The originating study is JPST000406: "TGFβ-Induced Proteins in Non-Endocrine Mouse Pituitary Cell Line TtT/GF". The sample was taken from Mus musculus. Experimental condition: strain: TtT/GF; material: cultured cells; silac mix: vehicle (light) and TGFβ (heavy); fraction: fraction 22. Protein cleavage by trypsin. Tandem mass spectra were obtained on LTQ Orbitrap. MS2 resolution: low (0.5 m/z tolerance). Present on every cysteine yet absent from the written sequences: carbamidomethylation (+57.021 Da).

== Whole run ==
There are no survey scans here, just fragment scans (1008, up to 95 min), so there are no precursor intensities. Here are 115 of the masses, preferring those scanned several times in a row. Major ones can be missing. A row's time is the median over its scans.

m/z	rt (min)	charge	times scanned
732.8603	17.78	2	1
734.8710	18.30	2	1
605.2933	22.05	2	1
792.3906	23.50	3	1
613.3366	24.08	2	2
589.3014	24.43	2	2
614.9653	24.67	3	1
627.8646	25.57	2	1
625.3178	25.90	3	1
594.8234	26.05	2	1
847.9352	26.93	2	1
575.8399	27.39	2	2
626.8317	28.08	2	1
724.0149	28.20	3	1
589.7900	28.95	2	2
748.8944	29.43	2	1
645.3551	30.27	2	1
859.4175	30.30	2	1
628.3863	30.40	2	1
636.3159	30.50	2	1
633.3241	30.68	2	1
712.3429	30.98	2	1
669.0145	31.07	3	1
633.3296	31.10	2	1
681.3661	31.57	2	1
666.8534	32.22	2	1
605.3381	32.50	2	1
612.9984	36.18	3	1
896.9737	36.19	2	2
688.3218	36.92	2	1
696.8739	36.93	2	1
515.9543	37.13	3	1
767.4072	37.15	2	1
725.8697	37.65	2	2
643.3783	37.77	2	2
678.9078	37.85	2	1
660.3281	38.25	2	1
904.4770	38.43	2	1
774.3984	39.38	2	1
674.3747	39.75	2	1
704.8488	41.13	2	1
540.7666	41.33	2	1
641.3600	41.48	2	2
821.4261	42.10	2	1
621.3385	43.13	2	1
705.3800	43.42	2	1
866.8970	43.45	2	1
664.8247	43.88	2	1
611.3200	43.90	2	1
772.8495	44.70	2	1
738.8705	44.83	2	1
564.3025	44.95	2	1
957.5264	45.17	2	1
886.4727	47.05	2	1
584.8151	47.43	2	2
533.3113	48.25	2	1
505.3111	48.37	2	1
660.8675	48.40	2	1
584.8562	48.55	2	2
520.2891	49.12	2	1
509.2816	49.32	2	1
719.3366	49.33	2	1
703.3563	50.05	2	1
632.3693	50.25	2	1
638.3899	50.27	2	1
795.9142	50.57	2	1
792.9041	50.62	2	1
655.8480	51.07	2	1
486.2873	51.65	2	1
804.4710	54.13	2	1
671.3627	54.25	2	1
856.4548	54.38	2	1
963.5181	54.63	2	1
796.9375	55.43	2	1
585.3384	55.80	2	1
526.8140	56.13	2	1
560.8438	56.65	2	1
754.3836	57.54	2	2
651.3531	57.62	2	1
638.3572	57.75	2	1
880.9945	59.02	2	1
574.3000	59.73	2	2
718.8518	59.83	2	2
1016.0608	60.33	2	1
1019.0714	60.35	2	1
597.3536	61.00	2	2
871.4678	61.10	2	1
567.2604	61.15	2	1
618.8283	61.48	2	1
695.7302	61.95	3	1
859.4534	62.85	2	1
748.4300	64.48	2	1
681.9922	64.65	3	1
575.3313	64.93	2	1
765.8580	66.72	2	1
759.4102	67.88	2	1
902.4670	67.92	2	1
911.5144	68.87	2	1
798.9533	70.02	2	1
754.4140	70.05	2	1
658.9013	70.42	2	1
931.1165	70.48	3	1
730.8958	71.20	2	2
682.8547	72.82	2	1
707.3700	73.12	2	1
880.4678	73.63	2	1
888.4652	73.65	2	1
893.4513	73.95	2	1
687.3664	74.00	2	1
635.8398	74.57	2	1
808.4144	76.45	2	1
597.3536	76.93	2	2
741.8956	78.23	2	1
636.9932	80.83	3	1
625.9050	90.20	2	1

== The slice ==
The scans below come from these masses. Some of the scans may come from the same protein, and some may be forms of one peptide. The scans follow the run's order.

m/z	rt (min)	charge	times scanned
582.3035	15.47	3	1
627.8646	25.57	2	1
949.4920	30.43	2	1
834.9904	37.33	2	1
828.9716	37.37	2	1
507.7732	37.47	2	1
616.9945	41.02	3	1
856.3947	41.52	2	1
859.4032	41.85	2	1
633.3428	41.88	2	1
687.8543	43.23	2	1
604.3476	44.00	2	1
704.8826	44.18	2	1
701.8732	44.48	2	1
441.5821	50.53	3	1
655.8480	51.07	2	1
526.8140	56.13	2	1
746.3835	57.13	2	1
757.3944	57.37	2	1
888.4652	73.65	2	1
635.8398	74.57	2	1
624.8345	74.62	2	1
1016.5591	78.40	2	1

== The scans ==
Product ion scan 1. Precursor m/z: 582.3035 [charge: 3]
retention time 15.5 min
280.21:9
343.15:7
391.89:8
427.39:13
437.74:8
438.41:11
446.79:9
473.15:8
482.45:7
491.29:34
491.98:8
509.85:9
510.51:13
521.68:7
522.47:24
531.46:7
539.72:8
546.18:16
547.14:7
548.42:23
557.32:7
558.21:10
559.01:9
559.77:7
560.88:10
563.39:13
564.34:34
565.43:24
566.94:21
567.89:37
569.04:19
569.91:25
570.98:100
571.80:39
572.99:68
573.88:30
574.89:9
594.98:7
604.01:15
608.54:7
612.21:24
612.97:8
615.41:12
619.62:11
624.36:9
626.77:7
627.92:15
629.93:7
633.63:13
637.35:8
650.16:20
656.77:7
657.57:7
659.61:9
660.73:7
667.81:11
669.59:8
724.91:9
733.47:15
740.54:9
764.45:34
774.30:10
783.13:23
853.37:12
Assignments:
- y2, 280.21
- y4, 522.47
- y6, 764.45
- y7^2, 446.79
- y11^2, 627.92
- y13^2, 740.54
- b6^2, 343.15
- b7^2, 391.89
- b8, 853.37
- b8^2, 427.39
- b10^2, 548.42
- b12^2, 669.59
- b13^2, 733.47
- b14^2, 783.13
- b4 or b9^2, 491.29
Matches:
1) QHPQPPPAQNQNQVR[Label:13C(6)] (0.99)

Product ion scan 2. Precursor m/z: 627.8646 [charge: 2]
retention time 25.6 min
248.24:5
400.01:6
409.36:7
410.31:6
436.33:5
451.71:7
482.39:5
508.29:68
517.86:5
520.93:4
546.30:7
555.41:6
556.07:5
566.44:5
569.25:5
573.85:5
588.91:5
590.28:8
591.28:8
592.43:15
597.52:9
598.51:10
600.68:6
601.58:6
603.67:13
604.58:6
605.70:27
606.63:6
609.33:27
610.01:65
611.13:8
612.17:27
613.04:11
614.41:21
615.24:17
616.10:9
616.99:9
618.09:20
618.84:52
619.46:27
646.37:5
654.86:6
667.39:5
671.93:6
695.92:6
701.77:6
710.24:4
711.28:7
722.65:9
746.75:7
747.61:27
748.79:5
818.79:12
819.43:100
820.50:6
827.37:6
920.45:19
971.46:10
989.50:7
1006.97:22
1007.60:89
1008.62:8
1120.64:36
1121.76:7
Assignments:
- y3, 409.36
- y4, 508.29
- y7, 819.43
- y8, 920.45
- y9, 1007.60
- y10, 1120.64
- b2, 248.24
- b4, 436.33
- y9-18, 989.50
- b6-18, 614.41
- precursor-18^2, 618.84
- y7+i, 820.50
- y9+i, 1008.62
- y10+i, 1121.76
Matches:
1) K[Label:13C(6)]ISTPVDVNNR[Label:13C(6)] (0.99)

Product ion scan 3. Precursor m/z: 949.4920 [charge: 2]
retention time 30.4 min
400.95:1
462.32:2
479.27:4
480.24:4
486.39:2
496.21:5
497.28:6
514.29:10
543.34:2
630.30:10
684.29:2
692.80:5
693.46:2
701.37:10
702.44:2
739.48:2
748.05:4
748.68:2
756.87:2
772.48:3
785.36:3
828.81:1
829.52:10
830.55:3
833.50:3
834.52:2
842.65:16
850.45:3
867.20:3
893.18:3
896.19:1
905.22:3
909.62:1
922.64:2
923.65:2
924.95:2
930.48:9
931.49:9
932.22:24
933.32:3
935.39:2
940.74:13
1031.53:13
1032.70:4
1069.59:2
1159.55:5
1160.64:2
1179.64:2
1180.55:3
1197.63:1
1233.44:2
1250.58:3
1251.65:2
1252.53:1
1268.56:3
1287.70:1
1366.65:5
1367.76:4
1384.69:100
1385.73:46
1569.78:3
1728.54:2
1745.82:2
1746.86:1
Assignments:
- y5, 543.34
- y6, 630.30
- y7, 701.37
- y8, 772.48
- y9, 829.52
- y10, 930.48
- y11, 1031.53
- y12, 1159.55
- y14, 1384.69
- y14^2, 692.80
- y15^2, 756.87
- y16, 1569.78
- y16^2, 785.36
- y17^2, 842.65
- b5, 514.29
- b10, 1069.59
- b12, 1197.63
- b13, 1268.56
- b18, 1745.82
- y14-18, 1366.65
- y17-18^2, 833.50
- b5-18, 496.21
- b5-17, 497.28
- b8-17, 850.45
- b12-18, 1179.64
- b12-17, 1180.55
- b13-18, 1250.58
- precursor-18^2, 940.74
- y7+i, 702.44
- y9+i, 830.55
- y11+i, 1032.70
- y12+i, 1160.64
- y14+i, 1385.73
- b18+i, 1746.86
Matches:
1) ITNGQPQQTTGAASGGYIK[Label:13C(6)] (0.99)

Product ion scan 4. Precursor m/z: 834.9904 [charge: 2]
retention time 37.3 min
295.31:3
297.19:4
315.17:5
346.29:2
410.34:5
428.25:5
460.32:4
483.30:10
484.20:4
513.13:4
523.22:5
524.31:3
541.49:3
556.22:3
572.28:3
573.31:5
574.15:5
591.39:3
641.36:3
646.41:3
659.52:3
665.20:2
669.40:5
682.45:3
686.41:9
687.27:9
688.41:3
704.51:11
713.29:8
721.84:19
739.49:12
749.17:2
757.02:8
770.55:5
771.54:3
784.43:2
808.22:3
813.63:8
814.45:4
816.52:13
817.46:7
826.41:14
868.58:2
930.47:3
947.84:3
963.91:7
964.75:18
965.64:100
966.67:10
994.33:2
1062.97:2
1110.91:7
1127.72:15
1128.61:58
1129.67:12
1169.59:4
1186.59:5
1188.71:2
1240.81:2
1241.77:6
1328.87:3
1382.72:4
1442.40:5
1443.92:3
Assignments:
- y6, 682.45
- y7, 739.49
- y8, 868.58
- y9, 965.64
- y10, 1128.61
- y11, 1241.77
- y12, 1328.87
- y13^2, 721.84
- b4, 428.25
- b6, 704.51
- b8, 930.47
- b11, 1186.59
- b13, 1382.72
- b4-18, 410.34
- b6-18, 686.41
- b7-17, 784.43
- b11-17, 1169.59
- y4 or y9^2, 483.30
- y9+i, 966.67
- y10+i, 1129.67
Matches:
1) LINSLYPEGQAPVK[Label:13C(6)]K[Label:13C(6)] (0.99)

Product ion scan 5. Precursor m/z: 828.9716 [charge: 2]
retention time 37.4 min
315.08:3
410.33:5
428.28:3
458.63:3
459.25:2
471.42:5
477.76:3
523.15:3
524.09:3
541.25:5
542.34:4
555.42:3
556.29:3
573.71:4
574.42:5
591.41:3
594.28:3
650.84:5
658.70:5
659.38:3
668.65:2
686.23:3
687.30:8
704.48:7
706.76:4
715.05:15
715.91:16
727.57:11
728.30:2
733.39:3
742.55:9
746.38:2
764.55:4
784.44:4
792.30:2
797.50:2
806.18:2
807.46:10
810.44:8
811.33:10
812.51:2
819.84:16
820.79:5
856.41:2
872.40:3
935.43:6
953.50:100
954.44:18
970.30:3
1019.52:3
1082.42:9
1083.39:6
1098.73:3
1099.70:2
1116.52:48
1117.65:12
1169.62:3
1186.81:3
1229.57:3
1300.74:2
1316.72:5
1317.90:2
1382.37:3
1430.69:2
Against scan 4, this peptide measures about 12.04 Da lighter. Recurring here: that scan's b4, b6 and b11. Moved by the same mass: that scan's y7 to 727.57, y8 to 856.41, y9 to 953.50, y10 to 1116.52, y11 to 1229.57.
Assignments:
- y4, 471.42
- y7, 727.57
- y8, 856.41
- y9, 953.50
- y10, 1116.52
- y11, 1229.57
- y12, 1316.72
- y13, 1430.69
- y13^2, 715.91
- b4, 428.28
- b5, 541.25
- b6, 704.48
- b11, 1186.81
- b4-18, 410.33
- b6-17, 687.30
- b7-17, 784.44
- b11-17, 1169.62
- precursor-18^2, 819.84
- y9+i, 954.44
- y10+i, 1117.65
- y12+i, 1317.90
Matches:
1) LINSLYPEGQAPVKK (0.99)

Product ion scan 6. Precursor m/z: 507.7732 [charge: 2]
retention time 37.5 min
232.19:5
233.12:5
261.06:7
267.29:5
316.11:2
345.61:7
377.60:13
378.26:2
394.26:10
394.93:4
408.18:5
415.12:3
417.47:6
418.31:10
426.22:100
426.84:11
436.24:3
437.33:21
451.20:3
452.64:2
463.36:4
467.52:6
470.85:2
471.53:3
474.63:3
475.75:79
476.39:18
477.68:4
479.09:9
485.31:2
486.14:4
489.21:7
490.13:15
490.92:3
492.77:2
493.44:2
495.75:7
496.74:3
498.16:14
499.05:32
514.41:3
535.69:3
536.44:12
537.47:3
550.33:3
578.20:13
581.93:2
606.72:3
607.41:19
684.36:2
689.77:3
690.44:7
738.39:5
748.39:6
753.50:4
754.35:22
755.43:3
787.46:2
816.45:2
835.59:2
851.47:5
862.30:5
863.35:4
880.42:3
Assignments:
- y2, 267.29
- y4, 437.33
- y5, 536.44
- y6, 607.41
- y7, 754.35
- y7^2, 377.60
- y8, 851.47
- y8^2, 426.22
- b2, 261.06
- b3, 408.18
- b4, 479.09
- b5, 578.20
- b7, 748.39
- b8, 862.30
- a2, 233.12
- a4, 451.20
- precursor-18^2, 499.05
- y5+i, 537.47
- y7+i, 755.43
Matches:
1) YPM[Oxidation]AVGLNK[Label:13C(6)] (0.99)

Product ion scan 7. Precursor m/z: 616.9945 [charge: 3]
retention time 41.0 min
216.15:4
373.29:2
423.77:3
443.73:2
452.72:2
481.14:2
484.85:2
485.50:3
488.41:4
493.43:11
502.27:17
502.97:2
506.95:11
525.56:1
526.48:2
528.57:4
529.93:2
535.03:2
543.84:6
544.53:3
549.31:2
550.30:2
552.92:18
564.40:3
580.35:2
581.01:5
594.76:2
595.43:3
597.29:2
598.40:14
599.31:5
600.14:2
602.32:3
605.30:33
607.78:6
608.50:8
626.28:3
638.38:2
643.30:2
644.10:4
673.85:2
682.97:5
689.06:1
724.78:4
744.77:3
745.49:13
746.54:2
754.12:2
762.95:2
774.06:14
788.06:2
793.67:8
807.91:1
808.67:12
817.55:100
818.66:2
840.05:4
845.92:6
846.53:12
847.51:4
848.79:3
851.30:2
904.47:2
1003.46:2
Assignments:
- y4, 485.50
- y5, 598.40
- y6, 745.49
- y7, 846.53
- y7^2, 423.77
- y14^2, 774.06
- y15^2, 817.55
- b2, 216.15
- b5, 564.40
- b9^2, 452.72
- b10, 1003.46
- b10^2, 502.27
- b11^2, 552.92
- b13^2, 682.97
- y15-18^2, 808.67
- b10-18^2, 493.43
- y5+i, 599.31
- y6+i, 746.54
- y7+i, 847.51
Matches:
1) SQSVR[Label:13C(6)]PGADVTFICTAK[Label:13C(6)] (0.99)

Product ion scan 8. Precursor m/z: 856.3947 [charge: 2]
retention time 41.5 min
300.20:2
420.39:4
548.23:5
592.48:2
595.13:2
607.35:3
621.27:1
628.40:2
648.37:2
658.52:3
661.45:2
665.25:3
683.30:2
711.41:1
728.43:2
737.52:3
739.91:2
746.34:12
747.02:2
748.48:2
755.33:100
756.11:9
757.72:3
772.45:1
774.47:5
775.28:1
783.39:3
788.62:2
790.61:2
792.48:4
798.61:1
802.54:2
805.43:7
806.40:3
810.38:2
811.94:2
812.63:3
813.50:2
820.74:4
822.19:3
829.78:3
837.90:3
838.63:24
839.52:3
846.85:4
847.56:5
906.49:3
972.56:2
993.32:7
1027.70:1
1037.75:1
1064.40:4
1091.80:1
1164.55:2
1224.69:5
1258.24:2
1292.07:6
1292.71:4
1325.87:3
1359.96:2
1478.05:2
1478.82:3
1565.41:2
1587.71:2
Assignments:
- y3, 420.39
- y4, 548.23
- y5, 661.45
- y6, 748.48
- y7, 805.43
- y8, 906.49
- y10, 1064.40
- y11, 1224.69
- y14^2, 755.33
- b12, 1164.55
- b13, 1292.71
- b14, 1478.82
- y14-18^2, 746.34
- precursor-18^2, 847.56
Matches:
1) MAPSTCASTGSLQWSK (0.99)

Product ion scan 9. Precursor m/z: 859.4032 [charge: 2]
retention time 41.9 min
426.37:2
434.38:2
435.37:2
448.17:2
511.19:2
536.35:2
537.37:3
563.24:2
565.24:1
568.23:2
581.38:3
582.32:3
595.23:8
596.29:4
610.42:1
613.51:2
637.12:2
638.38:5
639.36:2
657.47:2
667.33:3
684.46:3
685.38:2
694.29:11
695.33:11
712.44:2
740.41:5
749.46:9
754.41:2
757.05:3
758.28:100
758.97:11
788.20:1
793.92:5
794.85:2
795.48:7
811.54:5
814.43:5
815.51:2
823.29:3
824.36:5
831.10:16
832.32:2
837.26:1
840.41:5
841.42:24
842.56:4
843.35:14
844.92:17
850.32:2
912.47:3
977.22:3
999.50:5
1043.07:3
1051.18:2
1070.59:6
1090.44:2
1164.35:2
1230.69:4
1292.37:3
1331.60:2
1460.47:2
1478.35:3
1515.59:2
Compared with scan 8, this peptide measures about 6.02 Da heavier. Moved by the same mass: scan 8's y3 to 426.37, y5 to 667.33, y7 to 811.54, y8 to 912.47, y10 to 1070.59.
Assignments:
- y3, 426.37
- y5, 667.33
- y7, 811.54
- y8, 912.47
- y9, 999.50
- y10, 1070.59
- y11, 1230.69
- y12, 1331.60
- y14^2, 758.28
- y15^2, 793.92
- y4-18, 536.35
- y4-17, 537.37
- y14-18^2, 749.46
Matches:
1) MAPSTCASTGSLQWSK[Label:13C(6)] (0.99)

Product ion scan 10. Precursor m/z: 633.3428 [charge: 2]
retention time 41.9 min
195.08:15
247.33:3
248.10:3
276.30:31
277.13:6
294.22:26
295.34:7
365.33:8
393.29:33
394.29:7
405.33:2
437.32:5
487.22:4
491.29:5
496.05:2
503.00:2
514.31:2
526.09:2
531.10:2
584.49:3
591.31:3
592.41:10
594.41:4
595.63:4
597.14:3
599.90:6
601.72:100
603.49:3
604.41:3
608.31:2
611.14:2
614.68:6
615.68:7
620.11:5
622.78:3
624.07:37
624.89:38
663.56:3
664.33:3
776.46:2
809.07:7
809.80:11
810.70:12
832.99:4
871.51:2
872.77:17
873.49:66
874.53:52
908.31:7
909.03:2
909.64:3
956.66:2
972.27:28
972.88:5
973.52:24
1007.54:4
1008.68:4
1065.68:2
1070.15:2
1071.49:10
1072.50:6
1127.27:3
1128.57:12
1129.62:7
Assignments:
- y3, 491.29
- y4, 592.41
- y6, 776.46
- y7, 873.49
- y7^2, 437.32
- y8, 972.27
- y9, 1071.49
- y10, 1128.57
- b2, 195.08
- b3, 294.22
- b4, 393.29
- b6, 603.49
- b3-18, 276.30
- a4, 365.33
- precursor-18^2, 624.07
- b4+i, 394.29
- y9+i, 1072.50
- y10+i, 1129.62
Matches:
1) HGVVPLATYM[Oxidation]R[Label:13C(6)] (0.99)

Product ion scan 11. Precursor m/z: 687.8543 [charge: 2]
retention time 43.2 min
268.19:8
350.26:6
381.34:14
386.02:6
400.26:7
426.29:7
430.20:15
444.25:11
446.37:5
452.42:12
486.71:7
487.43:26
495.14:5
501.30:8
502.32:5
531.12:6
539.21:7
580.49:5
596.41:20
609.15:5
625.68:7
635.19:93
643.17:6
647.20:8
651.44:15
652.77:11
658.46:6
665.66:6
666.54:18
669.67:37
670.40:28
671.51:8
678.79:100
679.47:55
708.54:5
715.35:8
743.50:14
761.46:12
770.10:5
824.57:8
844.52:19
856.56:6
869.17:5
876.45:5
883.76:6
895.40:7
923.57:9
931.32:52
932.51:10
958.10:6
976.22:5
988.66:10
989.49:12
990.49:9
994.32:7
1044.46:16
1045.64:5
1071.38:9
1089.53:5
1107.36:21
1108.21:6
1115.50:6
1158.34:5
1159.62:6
Assignments:
- y2, 268.19
- y3, 381.34
- y4, 452.42
- y5, 539.21
- y6, 596.41
- y7, 743.50
- y8, 844.52
- y9, 931.32
- y10, 1044.46
- y11, 1115.50
- b5, 444.25
- b10, 923.57
- b11, 994.32
- b12, 1107.36
- b5-18, 426.29
- b8-18, 761.46
- b12-18, 1089.53
- precursor-18^2, 678.79
- y9+i, 932.51
- y10+i, 1045.64
- b12+i, 1108.21
Matches:
1) TSAALSTM[Oxidation]GSAISR[Label:13C(6)] (0.99)

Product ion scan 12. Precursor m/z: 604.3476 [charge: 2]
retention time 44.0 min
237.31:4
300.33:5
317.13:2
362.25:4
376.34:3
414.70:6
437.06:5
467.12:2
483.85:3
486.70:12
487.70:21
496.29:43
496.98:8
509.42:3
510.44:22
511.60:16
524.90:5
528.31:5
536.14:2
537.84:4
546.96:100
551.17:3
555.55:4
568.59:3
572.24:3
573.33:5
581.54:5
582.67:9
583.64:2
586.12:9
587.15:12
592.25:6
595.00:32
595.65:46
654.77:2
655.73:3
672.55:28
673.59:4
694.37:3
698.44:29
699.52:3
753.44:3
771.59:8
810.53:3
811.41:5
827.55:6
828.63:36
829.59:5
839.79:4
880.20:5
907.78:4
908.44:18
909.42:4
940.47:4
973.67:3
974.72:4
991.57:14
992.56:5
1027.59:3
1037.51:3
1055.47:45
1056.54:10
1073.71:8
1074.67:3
Assignments:
- y2, 300.33
- y4, 510.44
- y5, 672.55
- y6, 771.59
- y7, 828.63
- y8, 991.57
- y8^2, 496.29
- y9^2, 546.96
- b6, 698.44
- b8, 908.44
- b9, 1055.47
- y8-18, 973.67
- y8-17, 974.72
- b3-18, 362.25
- a9, 1027.59
- precursor-18^2, 595.65
- y5+i, 673.59
- b6+i, 699.52
- y7+i, 829.59
- b8+i, 909.42
- y8+i, 992.56
- b9+i, 1056.54
Matches:
1) DTYGVR[Label:13C(6)]PLFK[Label:13C(6)] (0.99)

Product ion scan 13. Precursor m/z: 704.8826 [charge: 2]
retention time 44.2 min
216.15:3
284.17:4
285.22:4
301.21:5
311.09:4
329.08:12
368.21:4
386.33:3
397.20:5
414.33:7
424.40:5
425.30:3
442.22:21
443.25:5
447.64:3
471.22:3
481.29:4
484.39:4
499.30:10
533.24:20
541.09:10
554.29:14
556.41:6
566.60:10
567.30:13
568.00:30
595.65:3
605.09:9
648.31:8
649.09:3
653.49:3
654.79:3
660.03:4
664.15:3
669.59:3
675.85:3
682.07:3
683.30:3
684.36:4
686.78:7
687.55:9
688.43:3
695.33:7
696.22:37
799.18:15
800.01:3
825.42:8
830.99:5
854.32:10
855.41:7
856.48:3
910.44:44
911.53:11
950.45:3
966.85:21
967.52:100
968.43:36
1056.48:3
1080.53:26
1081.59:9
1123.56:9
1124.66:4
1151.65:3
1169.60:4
Assignments:
- y5, 554.29
- y6, 653.49
- y8, 910.44
- y9, 967.52
- y9^2, 484.39
- y10, 1080.53
- y10^2, 541.09
- y12^2, 605.09
- y13^2, 648.31
- b4, 329.08
- b5, 442.22
- b6, 499.30
- b9, 855.41
- b12, 1169.60
- y9-17, 950.45
- y11-18^2, 567.30
- b4-18, 311.09
- b6-18, 481.29
- a4, 301.21
- a5, 414.33
- a6, 471.22
- precursor-18^2, 696.22
- b5+i, 443.25
- b9+i, 856.48
- y8+i, 911.53
- y9+i, 968.43
- y10+i, 1081.59
Matches:
1) ISGAIGPCVSLNSK[Label:13C(6)] (0.99)

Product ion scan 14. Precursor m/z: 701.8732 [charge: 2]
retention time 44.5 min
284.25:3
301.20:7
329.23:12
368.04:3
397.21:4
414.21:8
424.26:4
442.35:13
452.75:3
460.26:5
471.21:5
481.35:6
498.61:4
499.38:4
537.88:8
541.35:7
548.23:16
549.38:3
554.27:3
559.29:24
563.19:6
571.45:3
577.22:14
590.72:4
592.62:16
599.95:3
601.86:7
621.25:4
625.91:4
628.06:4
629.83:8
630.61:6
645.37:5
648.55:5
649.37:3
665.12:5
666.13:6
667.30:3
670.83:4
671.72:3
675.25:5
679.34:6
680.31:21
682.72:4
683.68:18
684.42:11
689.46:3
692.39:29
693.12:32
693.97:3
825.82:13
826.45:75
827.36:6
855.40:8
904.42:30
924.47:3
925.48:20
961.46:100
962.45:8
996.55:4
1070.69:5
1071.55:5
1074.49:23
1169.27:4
Compared with scan 13, this peptide measures about 6.02 Da lighter. The peaks in common include that scan's b4, b5 and b9. Moved by the same mass, divided by the ion's charge: that scan's y5 to 548.23, y8 to 904.42, y9 to 961.46, y10 to 1074.49, y10^2 to 537.88.
Assignments:
- y5, 548.23
- y8, 904.42
- y8^2, 452.75
- y9, 961.46
- y10, 1074.49
- y10^2, 537.88
- y12^2, 601.86
- y13^2, 645.37
- b4, 329.23
- b5, 442.35
- b9, 855.40
- b5-18, 424.26
- b10-18, 924.47
- a4, 301.20
- a5, 414.21
- a6, 471.21
- precursor-18^2, 693.12
- y5+i, 549.38
- y9+i, 962.45
Matches:
1) ISGAIGPCVSLNSK (0.99)

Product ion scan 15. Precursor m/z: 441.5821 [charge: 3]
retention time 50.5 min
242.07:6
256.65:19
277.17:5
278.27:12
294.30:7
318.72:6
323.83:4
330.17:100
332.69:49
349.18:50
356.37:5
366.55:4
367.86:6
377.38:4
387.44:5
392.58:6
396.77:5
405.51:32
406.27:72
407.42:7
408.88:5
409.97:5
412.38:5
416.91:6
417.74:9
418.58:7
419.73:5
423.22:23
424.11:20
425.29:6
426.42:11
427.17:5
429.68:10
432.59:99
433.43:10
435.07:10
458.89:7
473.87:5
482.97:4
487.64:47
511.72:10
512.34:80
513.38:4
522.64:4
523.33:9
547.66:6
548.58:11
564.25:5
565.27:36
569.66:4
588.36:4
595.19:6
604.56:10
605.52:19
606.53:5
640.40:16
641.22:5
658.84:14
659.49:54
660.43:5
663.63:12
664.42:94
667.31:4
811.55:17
Assignments:
- y2, 278.27
- y3, 349.18
- y4, 512.34
- y4^2, 256.65
- y5, 659.49
- y5^2, 330.17
- b5, 565.27
- b6, 664.42
- b6^2, 332.69
- b7, 811.55
- b7^2, 406.27
- b8^2, 487.64
- b9^2, 523.33
- y4+i, 513.38
- y5+i, 660.43
Matches:
1) K[Label:13C(6)]APDFVFYAPR[Label:13C(6)] (0.99)

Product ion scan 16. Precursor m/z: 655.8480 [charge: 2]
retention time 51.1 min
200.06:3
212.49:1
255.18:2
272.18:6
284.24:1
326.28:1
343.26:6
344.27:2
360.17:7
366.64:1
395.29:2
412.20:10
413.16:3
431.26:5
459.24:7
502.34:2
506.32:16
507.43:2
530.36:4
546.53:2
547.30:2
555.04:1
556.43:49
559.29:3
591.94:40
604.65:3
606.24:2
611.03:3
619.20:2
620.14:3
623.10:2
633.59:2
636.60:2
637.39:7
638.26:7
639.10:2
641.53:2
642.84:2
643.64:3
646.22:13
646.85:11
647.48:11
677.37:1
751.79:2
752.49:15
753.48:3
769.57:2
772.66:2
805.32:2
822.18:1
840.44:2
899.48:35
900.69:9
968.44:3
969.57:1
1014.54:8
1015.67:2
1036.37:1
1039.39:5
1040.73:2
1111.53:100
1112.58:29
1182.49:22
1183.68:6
Assignments:
- y2, 272.18
- y3, 343.26
- y4, 506.32
- y6, 752.49
- y7, 899.48
- y8, 1014.54
- y9, 1111.53
- y9^2, 556.43
- y10, 1182.49
- y10^2, 591.94
- b2, 200.06
- b4, 412.20
- b5, 559.29
- b7, 805.32
- b8, 968.44
- b9, 1039.39
- y2-17, 255.18
- precursor-18^2, 646.85
- b4+i, 413.16
- y4+i, 507.43
- y6+i, 753.48
- b8+i, 969.57
- y8+i, 1015.67
- y9+i, 1112.58
- y10+i, 1183.68
Matches:
1) KAPDFVFYAPR (0.99)

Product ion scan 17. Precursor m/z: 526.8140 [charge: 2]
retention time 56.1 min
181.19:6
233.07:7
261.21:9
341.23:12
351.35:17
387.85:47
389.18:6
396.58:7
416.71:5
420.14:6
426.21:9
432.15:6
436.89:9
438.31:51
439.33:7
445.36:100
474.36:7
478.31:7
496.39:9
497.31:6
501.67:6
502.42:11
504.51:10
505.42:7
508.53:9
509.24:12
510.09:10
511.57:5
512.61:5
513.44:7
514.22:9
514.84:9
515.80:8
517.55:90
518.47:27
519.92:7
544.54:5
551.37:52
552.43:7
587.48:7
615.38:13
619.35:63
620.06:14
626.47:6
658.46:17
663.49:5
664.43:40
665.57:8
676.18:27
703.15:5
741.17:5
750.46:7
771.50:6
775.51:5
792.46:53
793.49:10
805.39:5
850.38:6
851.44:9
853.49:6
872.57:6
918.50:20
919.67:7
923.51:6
Assignments:
- y1, 181.19
- y3, 351.35
- y4, 438.31
- y5, 551.37
- y6, 664.43
- y7, 792.46
- y8^2, 445.36
- b2, 261.21
- b3, 389.18
- b4, 502.42
- b5, 615.38
- y7-17, 775.51
- y7-18^2, 387.85
- a2, 233.07
- precursor-18^2, 517.55
- y4+i, 439.33
- y5+i, 552.43
- y6+i, 665.57
- y7+i, 793.49
Matches:
1) YPQLLSGIR[Label:13C(6)] (0.99)

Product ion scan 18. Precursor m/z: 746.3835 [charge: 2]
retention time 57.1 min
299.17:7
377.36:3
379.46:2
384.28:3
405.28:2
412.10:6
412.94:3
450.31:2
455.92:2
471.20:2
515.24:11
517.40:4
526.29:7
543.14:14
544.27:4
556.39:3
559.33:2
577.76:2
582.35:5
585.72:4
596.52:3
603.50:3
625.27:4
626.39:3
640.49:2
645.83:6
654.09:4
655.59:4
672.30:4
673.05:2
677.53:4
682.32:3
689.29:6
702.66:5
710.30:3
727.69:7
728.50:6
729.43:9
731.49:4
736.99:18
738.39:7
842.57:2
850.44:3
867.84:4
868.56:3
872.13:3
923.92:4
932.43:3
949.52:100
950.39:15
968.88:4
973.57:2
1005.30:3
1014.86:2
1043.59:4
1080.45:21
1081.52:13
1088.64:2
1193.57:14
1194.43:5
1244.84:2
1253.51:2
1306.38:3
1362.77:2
Assignments:
- y4, 405.28
- y6, 625.27
- y7, 738.39
- y9, 949.52
- y10, 1080.45
- y11, 1193.57
- b3, 299.17
- b4, 412.10
- b5, 543.14
- b6, 640.49
- y9-17, 932.43
- b5-17, 526.29
- b8-17, 850.44
- a4, 384.28
- a5, 515.24
- b5+i, 544.27
- y9+i, 950.39
- y10+i, 1081.52
- y11+i, 1194.43
Matches:
1) GQILMPNIGYGSNK (0.99)

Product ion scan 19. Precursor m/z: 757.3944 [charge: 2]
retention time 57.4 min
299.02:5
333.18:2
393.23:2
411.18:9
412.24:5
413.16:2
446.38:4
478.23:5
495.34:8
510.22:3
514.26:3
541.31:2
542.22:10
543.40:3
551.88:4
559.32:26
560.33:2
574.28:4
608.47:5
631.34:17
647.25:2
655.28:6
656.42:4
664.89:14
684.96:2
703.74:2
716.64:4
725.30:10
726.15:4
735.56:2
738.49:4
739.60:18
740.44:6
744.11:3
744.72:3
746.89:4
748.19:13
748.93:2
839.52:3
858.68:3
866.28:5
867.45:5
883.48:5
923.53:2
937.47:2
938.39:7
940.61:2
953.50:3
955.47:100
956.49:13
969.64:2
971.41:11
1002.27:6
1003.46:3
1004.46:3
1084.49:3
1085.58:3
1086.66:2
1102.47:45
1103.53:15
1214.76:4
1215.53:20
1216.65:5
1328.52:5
Compared with scan 18, this peptide measures about 22.02 Da heavier. Shared peaks include scan 18's b4. Moved by the same mass: scan 18's y10 to 1102.47, y11 to 1215.53.
Assignments:
- y4, 411.18
- y5, 574.28
- y6, 631.34
- y9, 955.47
- y9^2, 478.23
- y10, 1102.47
- y10^2, 551.88
- y11, 1215.53
- y12^2, 664.89
- b4, 412.24
- b5, 559.32
- b8, 883.48
- b9, 940.61
- y4-18, 393.23
- y9-18, 937.47
- y9-17, 938.39
- y10-18, 1084.49
- b5-18, 541.31
- b5-17, 542.22
- b9-17, 923.53
- precursor-18^2, 748.19
- b5-17+i, 543.40
- b5+i, 560.33
- y9+i, 956.49
- y11+i, 1216.65
Matches:
1) GQILM[Oxidation]PNIGYGSNK[Label:13C(6)] (0.99)

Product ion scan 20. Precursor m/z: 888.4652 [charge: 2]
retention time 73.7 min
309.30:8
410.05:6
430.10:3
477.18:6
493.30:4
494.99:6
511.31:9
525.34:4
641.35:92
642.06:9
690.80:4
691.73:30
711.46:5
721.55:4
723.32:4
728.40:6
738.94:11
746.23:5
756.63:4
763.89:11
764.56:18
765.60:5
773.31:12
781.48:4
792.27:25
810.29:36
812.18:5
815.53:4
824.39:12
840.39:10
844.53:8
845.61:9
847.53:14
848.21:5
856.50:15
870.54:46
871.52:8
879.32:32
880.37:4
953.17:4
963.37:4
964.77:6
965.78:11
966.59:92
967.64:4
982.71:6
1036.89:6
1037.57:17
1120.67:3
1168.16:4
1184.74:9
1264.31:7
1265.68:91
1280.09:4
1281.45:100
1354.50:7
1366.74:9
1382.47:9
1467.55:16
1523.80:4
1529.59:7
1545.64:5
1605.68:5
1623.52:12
Assignments:
- y3, 309.30
- y7, 812.18
- y9, 966.59
- y10, 1037.57
- y11, 1184.74
- y12, 1281.45
- y12^2, 641.35
- y13, 1382.47
- y13^2, 691.73
- y14, 1545.64
- y14^2, 773.31
- b4, 494.99
- b6, 738.94
- b7, 810.29
- b12, 1354.50
- b13, 1467.55
- b15, 1623.52
- y14-18^2, 764.56
- b4-18, 477.18
- b7-18, 792.27
- b15-18, 1605.68
- precursor-18^2, 879.32
- y9+i, 967.64
Matches:
1) VMYTPM[Oxidation]APGNYLIGVK[Label:13C(6)] (0.98)

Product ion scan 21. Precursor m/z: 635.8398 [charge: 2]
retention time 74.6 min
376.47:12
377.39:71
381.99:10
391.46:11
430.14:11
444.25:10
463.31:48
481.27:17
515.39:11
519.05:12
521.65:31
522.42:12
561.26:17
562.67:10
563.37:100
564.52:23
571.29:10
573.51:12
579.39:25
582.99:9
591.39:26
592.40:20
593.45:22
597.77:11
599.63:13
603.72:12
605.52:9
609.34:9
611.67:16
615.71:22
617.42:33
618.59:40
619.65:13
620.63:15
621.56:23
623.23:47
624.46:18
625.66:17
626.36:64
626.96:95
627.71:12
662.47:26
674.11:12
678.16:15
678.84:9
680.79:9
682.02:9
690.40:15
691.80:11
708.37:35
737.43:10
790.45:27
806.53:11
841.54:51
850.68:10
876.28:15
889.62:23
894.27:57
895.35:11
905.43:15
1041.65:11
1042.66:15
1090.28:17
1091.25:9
Assignments:
- y3, 377.39
- y4, 563.37
- y5, 662.47
- y6, 790.45
- y7, 889.62
- y8^2, 519.05
- b4, 481.27
- b5, 609.34
- b6, 708.37
- b4-18, 463.31
- b6-18, 690.40
- precursor-18^2, 626.96
- y4+i, 564.52
Matches:
1) FSM[Oxidation]VQVWPVR[Label:13C(6)] (0.99)

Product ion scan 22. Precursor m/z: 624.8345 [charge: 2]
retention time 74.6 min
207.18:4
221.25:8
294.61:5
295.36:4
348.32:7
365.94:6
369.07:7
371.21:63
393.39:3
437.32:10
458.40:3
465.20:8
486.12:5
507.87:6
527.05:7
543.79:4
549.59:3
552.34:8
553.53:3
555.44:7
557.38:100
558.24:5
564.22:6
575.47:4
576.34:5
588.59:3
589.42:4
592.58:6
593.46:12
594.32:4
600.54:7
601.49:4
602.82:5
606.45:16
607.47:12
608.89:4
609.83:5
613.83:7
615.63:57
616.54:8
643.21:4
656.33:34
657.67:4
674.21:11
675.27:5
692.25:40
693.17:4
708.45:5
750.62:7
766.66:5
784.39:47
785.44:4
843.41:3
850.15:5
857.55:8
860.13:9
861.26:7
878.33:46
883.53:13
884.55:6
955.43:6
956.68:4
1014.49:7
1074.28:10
Assignments:
- y3, 371.21
- y4, 557.38
- y5, 656.33
- y6, 784.39
- y7, 883.53
- y8, 1014.49
- b4, 465.20
- b5, 593.46
- b6, 692.25
- b7, 878.33
- b9, 1074.28
- b5-17, 576.34
- b6-18, 674.21
- a2, 207.18
- a4, 437.32
- precursor-18^2, 615.63
- y4+i, 558.24
- b5+i, 594.32
- b6+i, 693.17
- y6+i, 785.44
- y7+i, 884.55
Matches:
1) FSMVQVWPVR (0.99)

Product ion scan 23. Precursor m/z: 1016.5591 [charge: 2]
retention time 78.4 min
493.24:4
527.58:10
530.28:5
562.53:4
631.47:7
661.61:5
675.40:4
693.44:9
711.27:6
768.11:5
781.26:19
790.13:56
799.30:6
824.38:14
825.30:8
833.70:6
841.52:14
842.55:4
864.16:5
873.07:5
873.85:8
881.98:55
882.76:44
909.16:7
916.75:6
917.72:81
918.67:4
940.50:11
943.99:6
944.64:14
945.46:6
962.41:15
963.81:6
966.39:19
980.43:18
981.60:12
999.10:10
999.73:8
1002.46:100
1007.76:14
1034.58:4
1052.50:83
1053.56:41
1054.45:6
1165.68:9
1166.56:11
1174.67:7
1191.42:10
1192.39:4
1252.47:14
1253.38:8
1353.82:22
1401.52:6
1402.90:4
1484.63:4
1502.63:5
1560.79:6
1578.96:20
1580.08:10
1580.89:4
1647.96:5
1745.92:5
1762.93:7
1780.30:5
Assignments:
- y4, 530.28
- y5, 631.47
- y7, 841.52
- y9, 1052.50
- y10, 1165.68
- y11, 1252.47
- y12, 1353.82
- y14, 1578.96
- y14^2, 790.13
- y16, 1762.93
- y16^2, 881.98
- y17^2, 917.72
- y18^2, 966.39
- b10, 980.43
- b12, 1191.42
- b14, 1401.52
- b15, 1502.63
- y9-18, 1034.58
- y14-18, 1560.79
- y16-17, 1745.92
- b10-18, 962.41
- b12-17, 1174.67
- b15-18, 1484.63
- y7-17 or y15-18^2, 824.38
- precursor-18^2, 1007.76
- y7+i, 842.55
- b10+i, 981.60
- y9+i, 1053.56
- b12+i, 1192.39
- y11+i, 1253.38
- y14+i, 1580.08
Matches:
1) TPAPSPQTSLPNPITYLTK[Label:13C(6)] (0.99)

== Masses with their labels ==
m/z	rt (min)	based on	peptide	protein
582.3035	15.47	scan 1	QHPQPPPAQNQNQVR[Label:13C(6)]	Zyx
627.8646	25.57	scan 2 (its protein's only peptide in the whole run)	K[Label:13C(6)]ISTPVDVNNR[Label:13C(6)]	Cct3 (rests on one peptide)
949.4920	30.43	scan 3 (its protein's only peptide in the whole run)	ITNGQPQQTTGAASGGYIK[Label:13C(6)]	Snap23 (rests on one peptide)
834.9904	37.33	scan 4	LINSLYPEGQAPVK[Label:13C(6)]K[Label:13C(6)]	Tagln2
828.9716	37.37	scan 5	LINSLYPEGQAPVKK	Tagln2
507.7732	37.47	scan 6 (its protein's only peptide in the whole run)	YPM[Oxidation]AVGLNK[Label:13C(6)]	Rpl36 (rests on one peptide)
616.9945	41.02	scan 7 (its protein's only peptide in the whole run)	SQSVR[Label:13C(6)]PGADVTFICTAK[Label:13C(6)]	Hspg2 (rests on one peptide)
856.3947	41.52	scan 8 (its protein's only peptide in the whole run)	MAPSTCASTGSLQWSK	Adam10 (rests on one peptide)
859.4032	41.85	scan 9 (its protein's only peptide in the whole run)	MAPSTCASTGSLQWSK[Label:13C(6)]	Adam10 (rests on one peptide)
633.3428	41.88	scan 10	HGVVPLATYM[Oxidation]R[Label:13C(6)]	Rpl21
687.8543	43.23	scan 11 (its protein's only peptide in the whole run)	TSAALSTM[Oxidation]GSAISR[Label:13C(6)]	Tpd52l2 (rests on one peptide)
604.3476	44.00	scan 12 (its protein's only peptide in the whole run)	DTYGVR[Label:13C(6)]PLFK[Label:13C(6)]	Asns (rests on one peptide)
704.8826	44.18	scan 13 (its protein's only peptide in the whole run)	ISGAIGPCVSLNSK[Label:13C(6)]	Sec23a (rests on one peptide)
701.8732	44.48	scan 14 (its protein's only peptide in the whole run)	ISGAIGPCVSLNSK	Sec23a (rests on one peptide)
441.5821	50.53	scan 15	K[Label:13C(6)]APDFVFYAPR[Label:13C(6)]	Msn (or a close relative)
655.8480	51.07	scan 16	KAPDFVFYAPR	Msn (or a close relative)
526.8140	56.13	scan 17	YPQLLSGIR[Label:13C(6)]	Ahcy
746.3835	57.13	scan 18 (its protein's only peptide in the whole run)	GQILMPNIGYGSNK	Rpl32 (rests on one peptide)
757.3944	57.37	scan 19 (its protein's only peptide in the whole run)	GQILM[Oxidation]PNIGYGSNK[Label:13C(6)]	Rpl32 (rests on one peptide)
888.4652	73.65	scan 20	VMYTPM[Oxidation]APGNYLIGVK[Label:13C(6)]	Flnb
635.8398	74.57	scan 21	FSM[Oxidation]VQVWPVR[Label:13C(6)]	Atp6v1a
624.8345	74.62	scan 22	FSMVQVWPVR	Atp6v1a
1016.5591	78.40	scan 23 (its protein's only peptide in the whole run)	TPAPSPQTSLPNPITYLTK[Label:13C(6)]	Ndufb10 (rests on one peptide)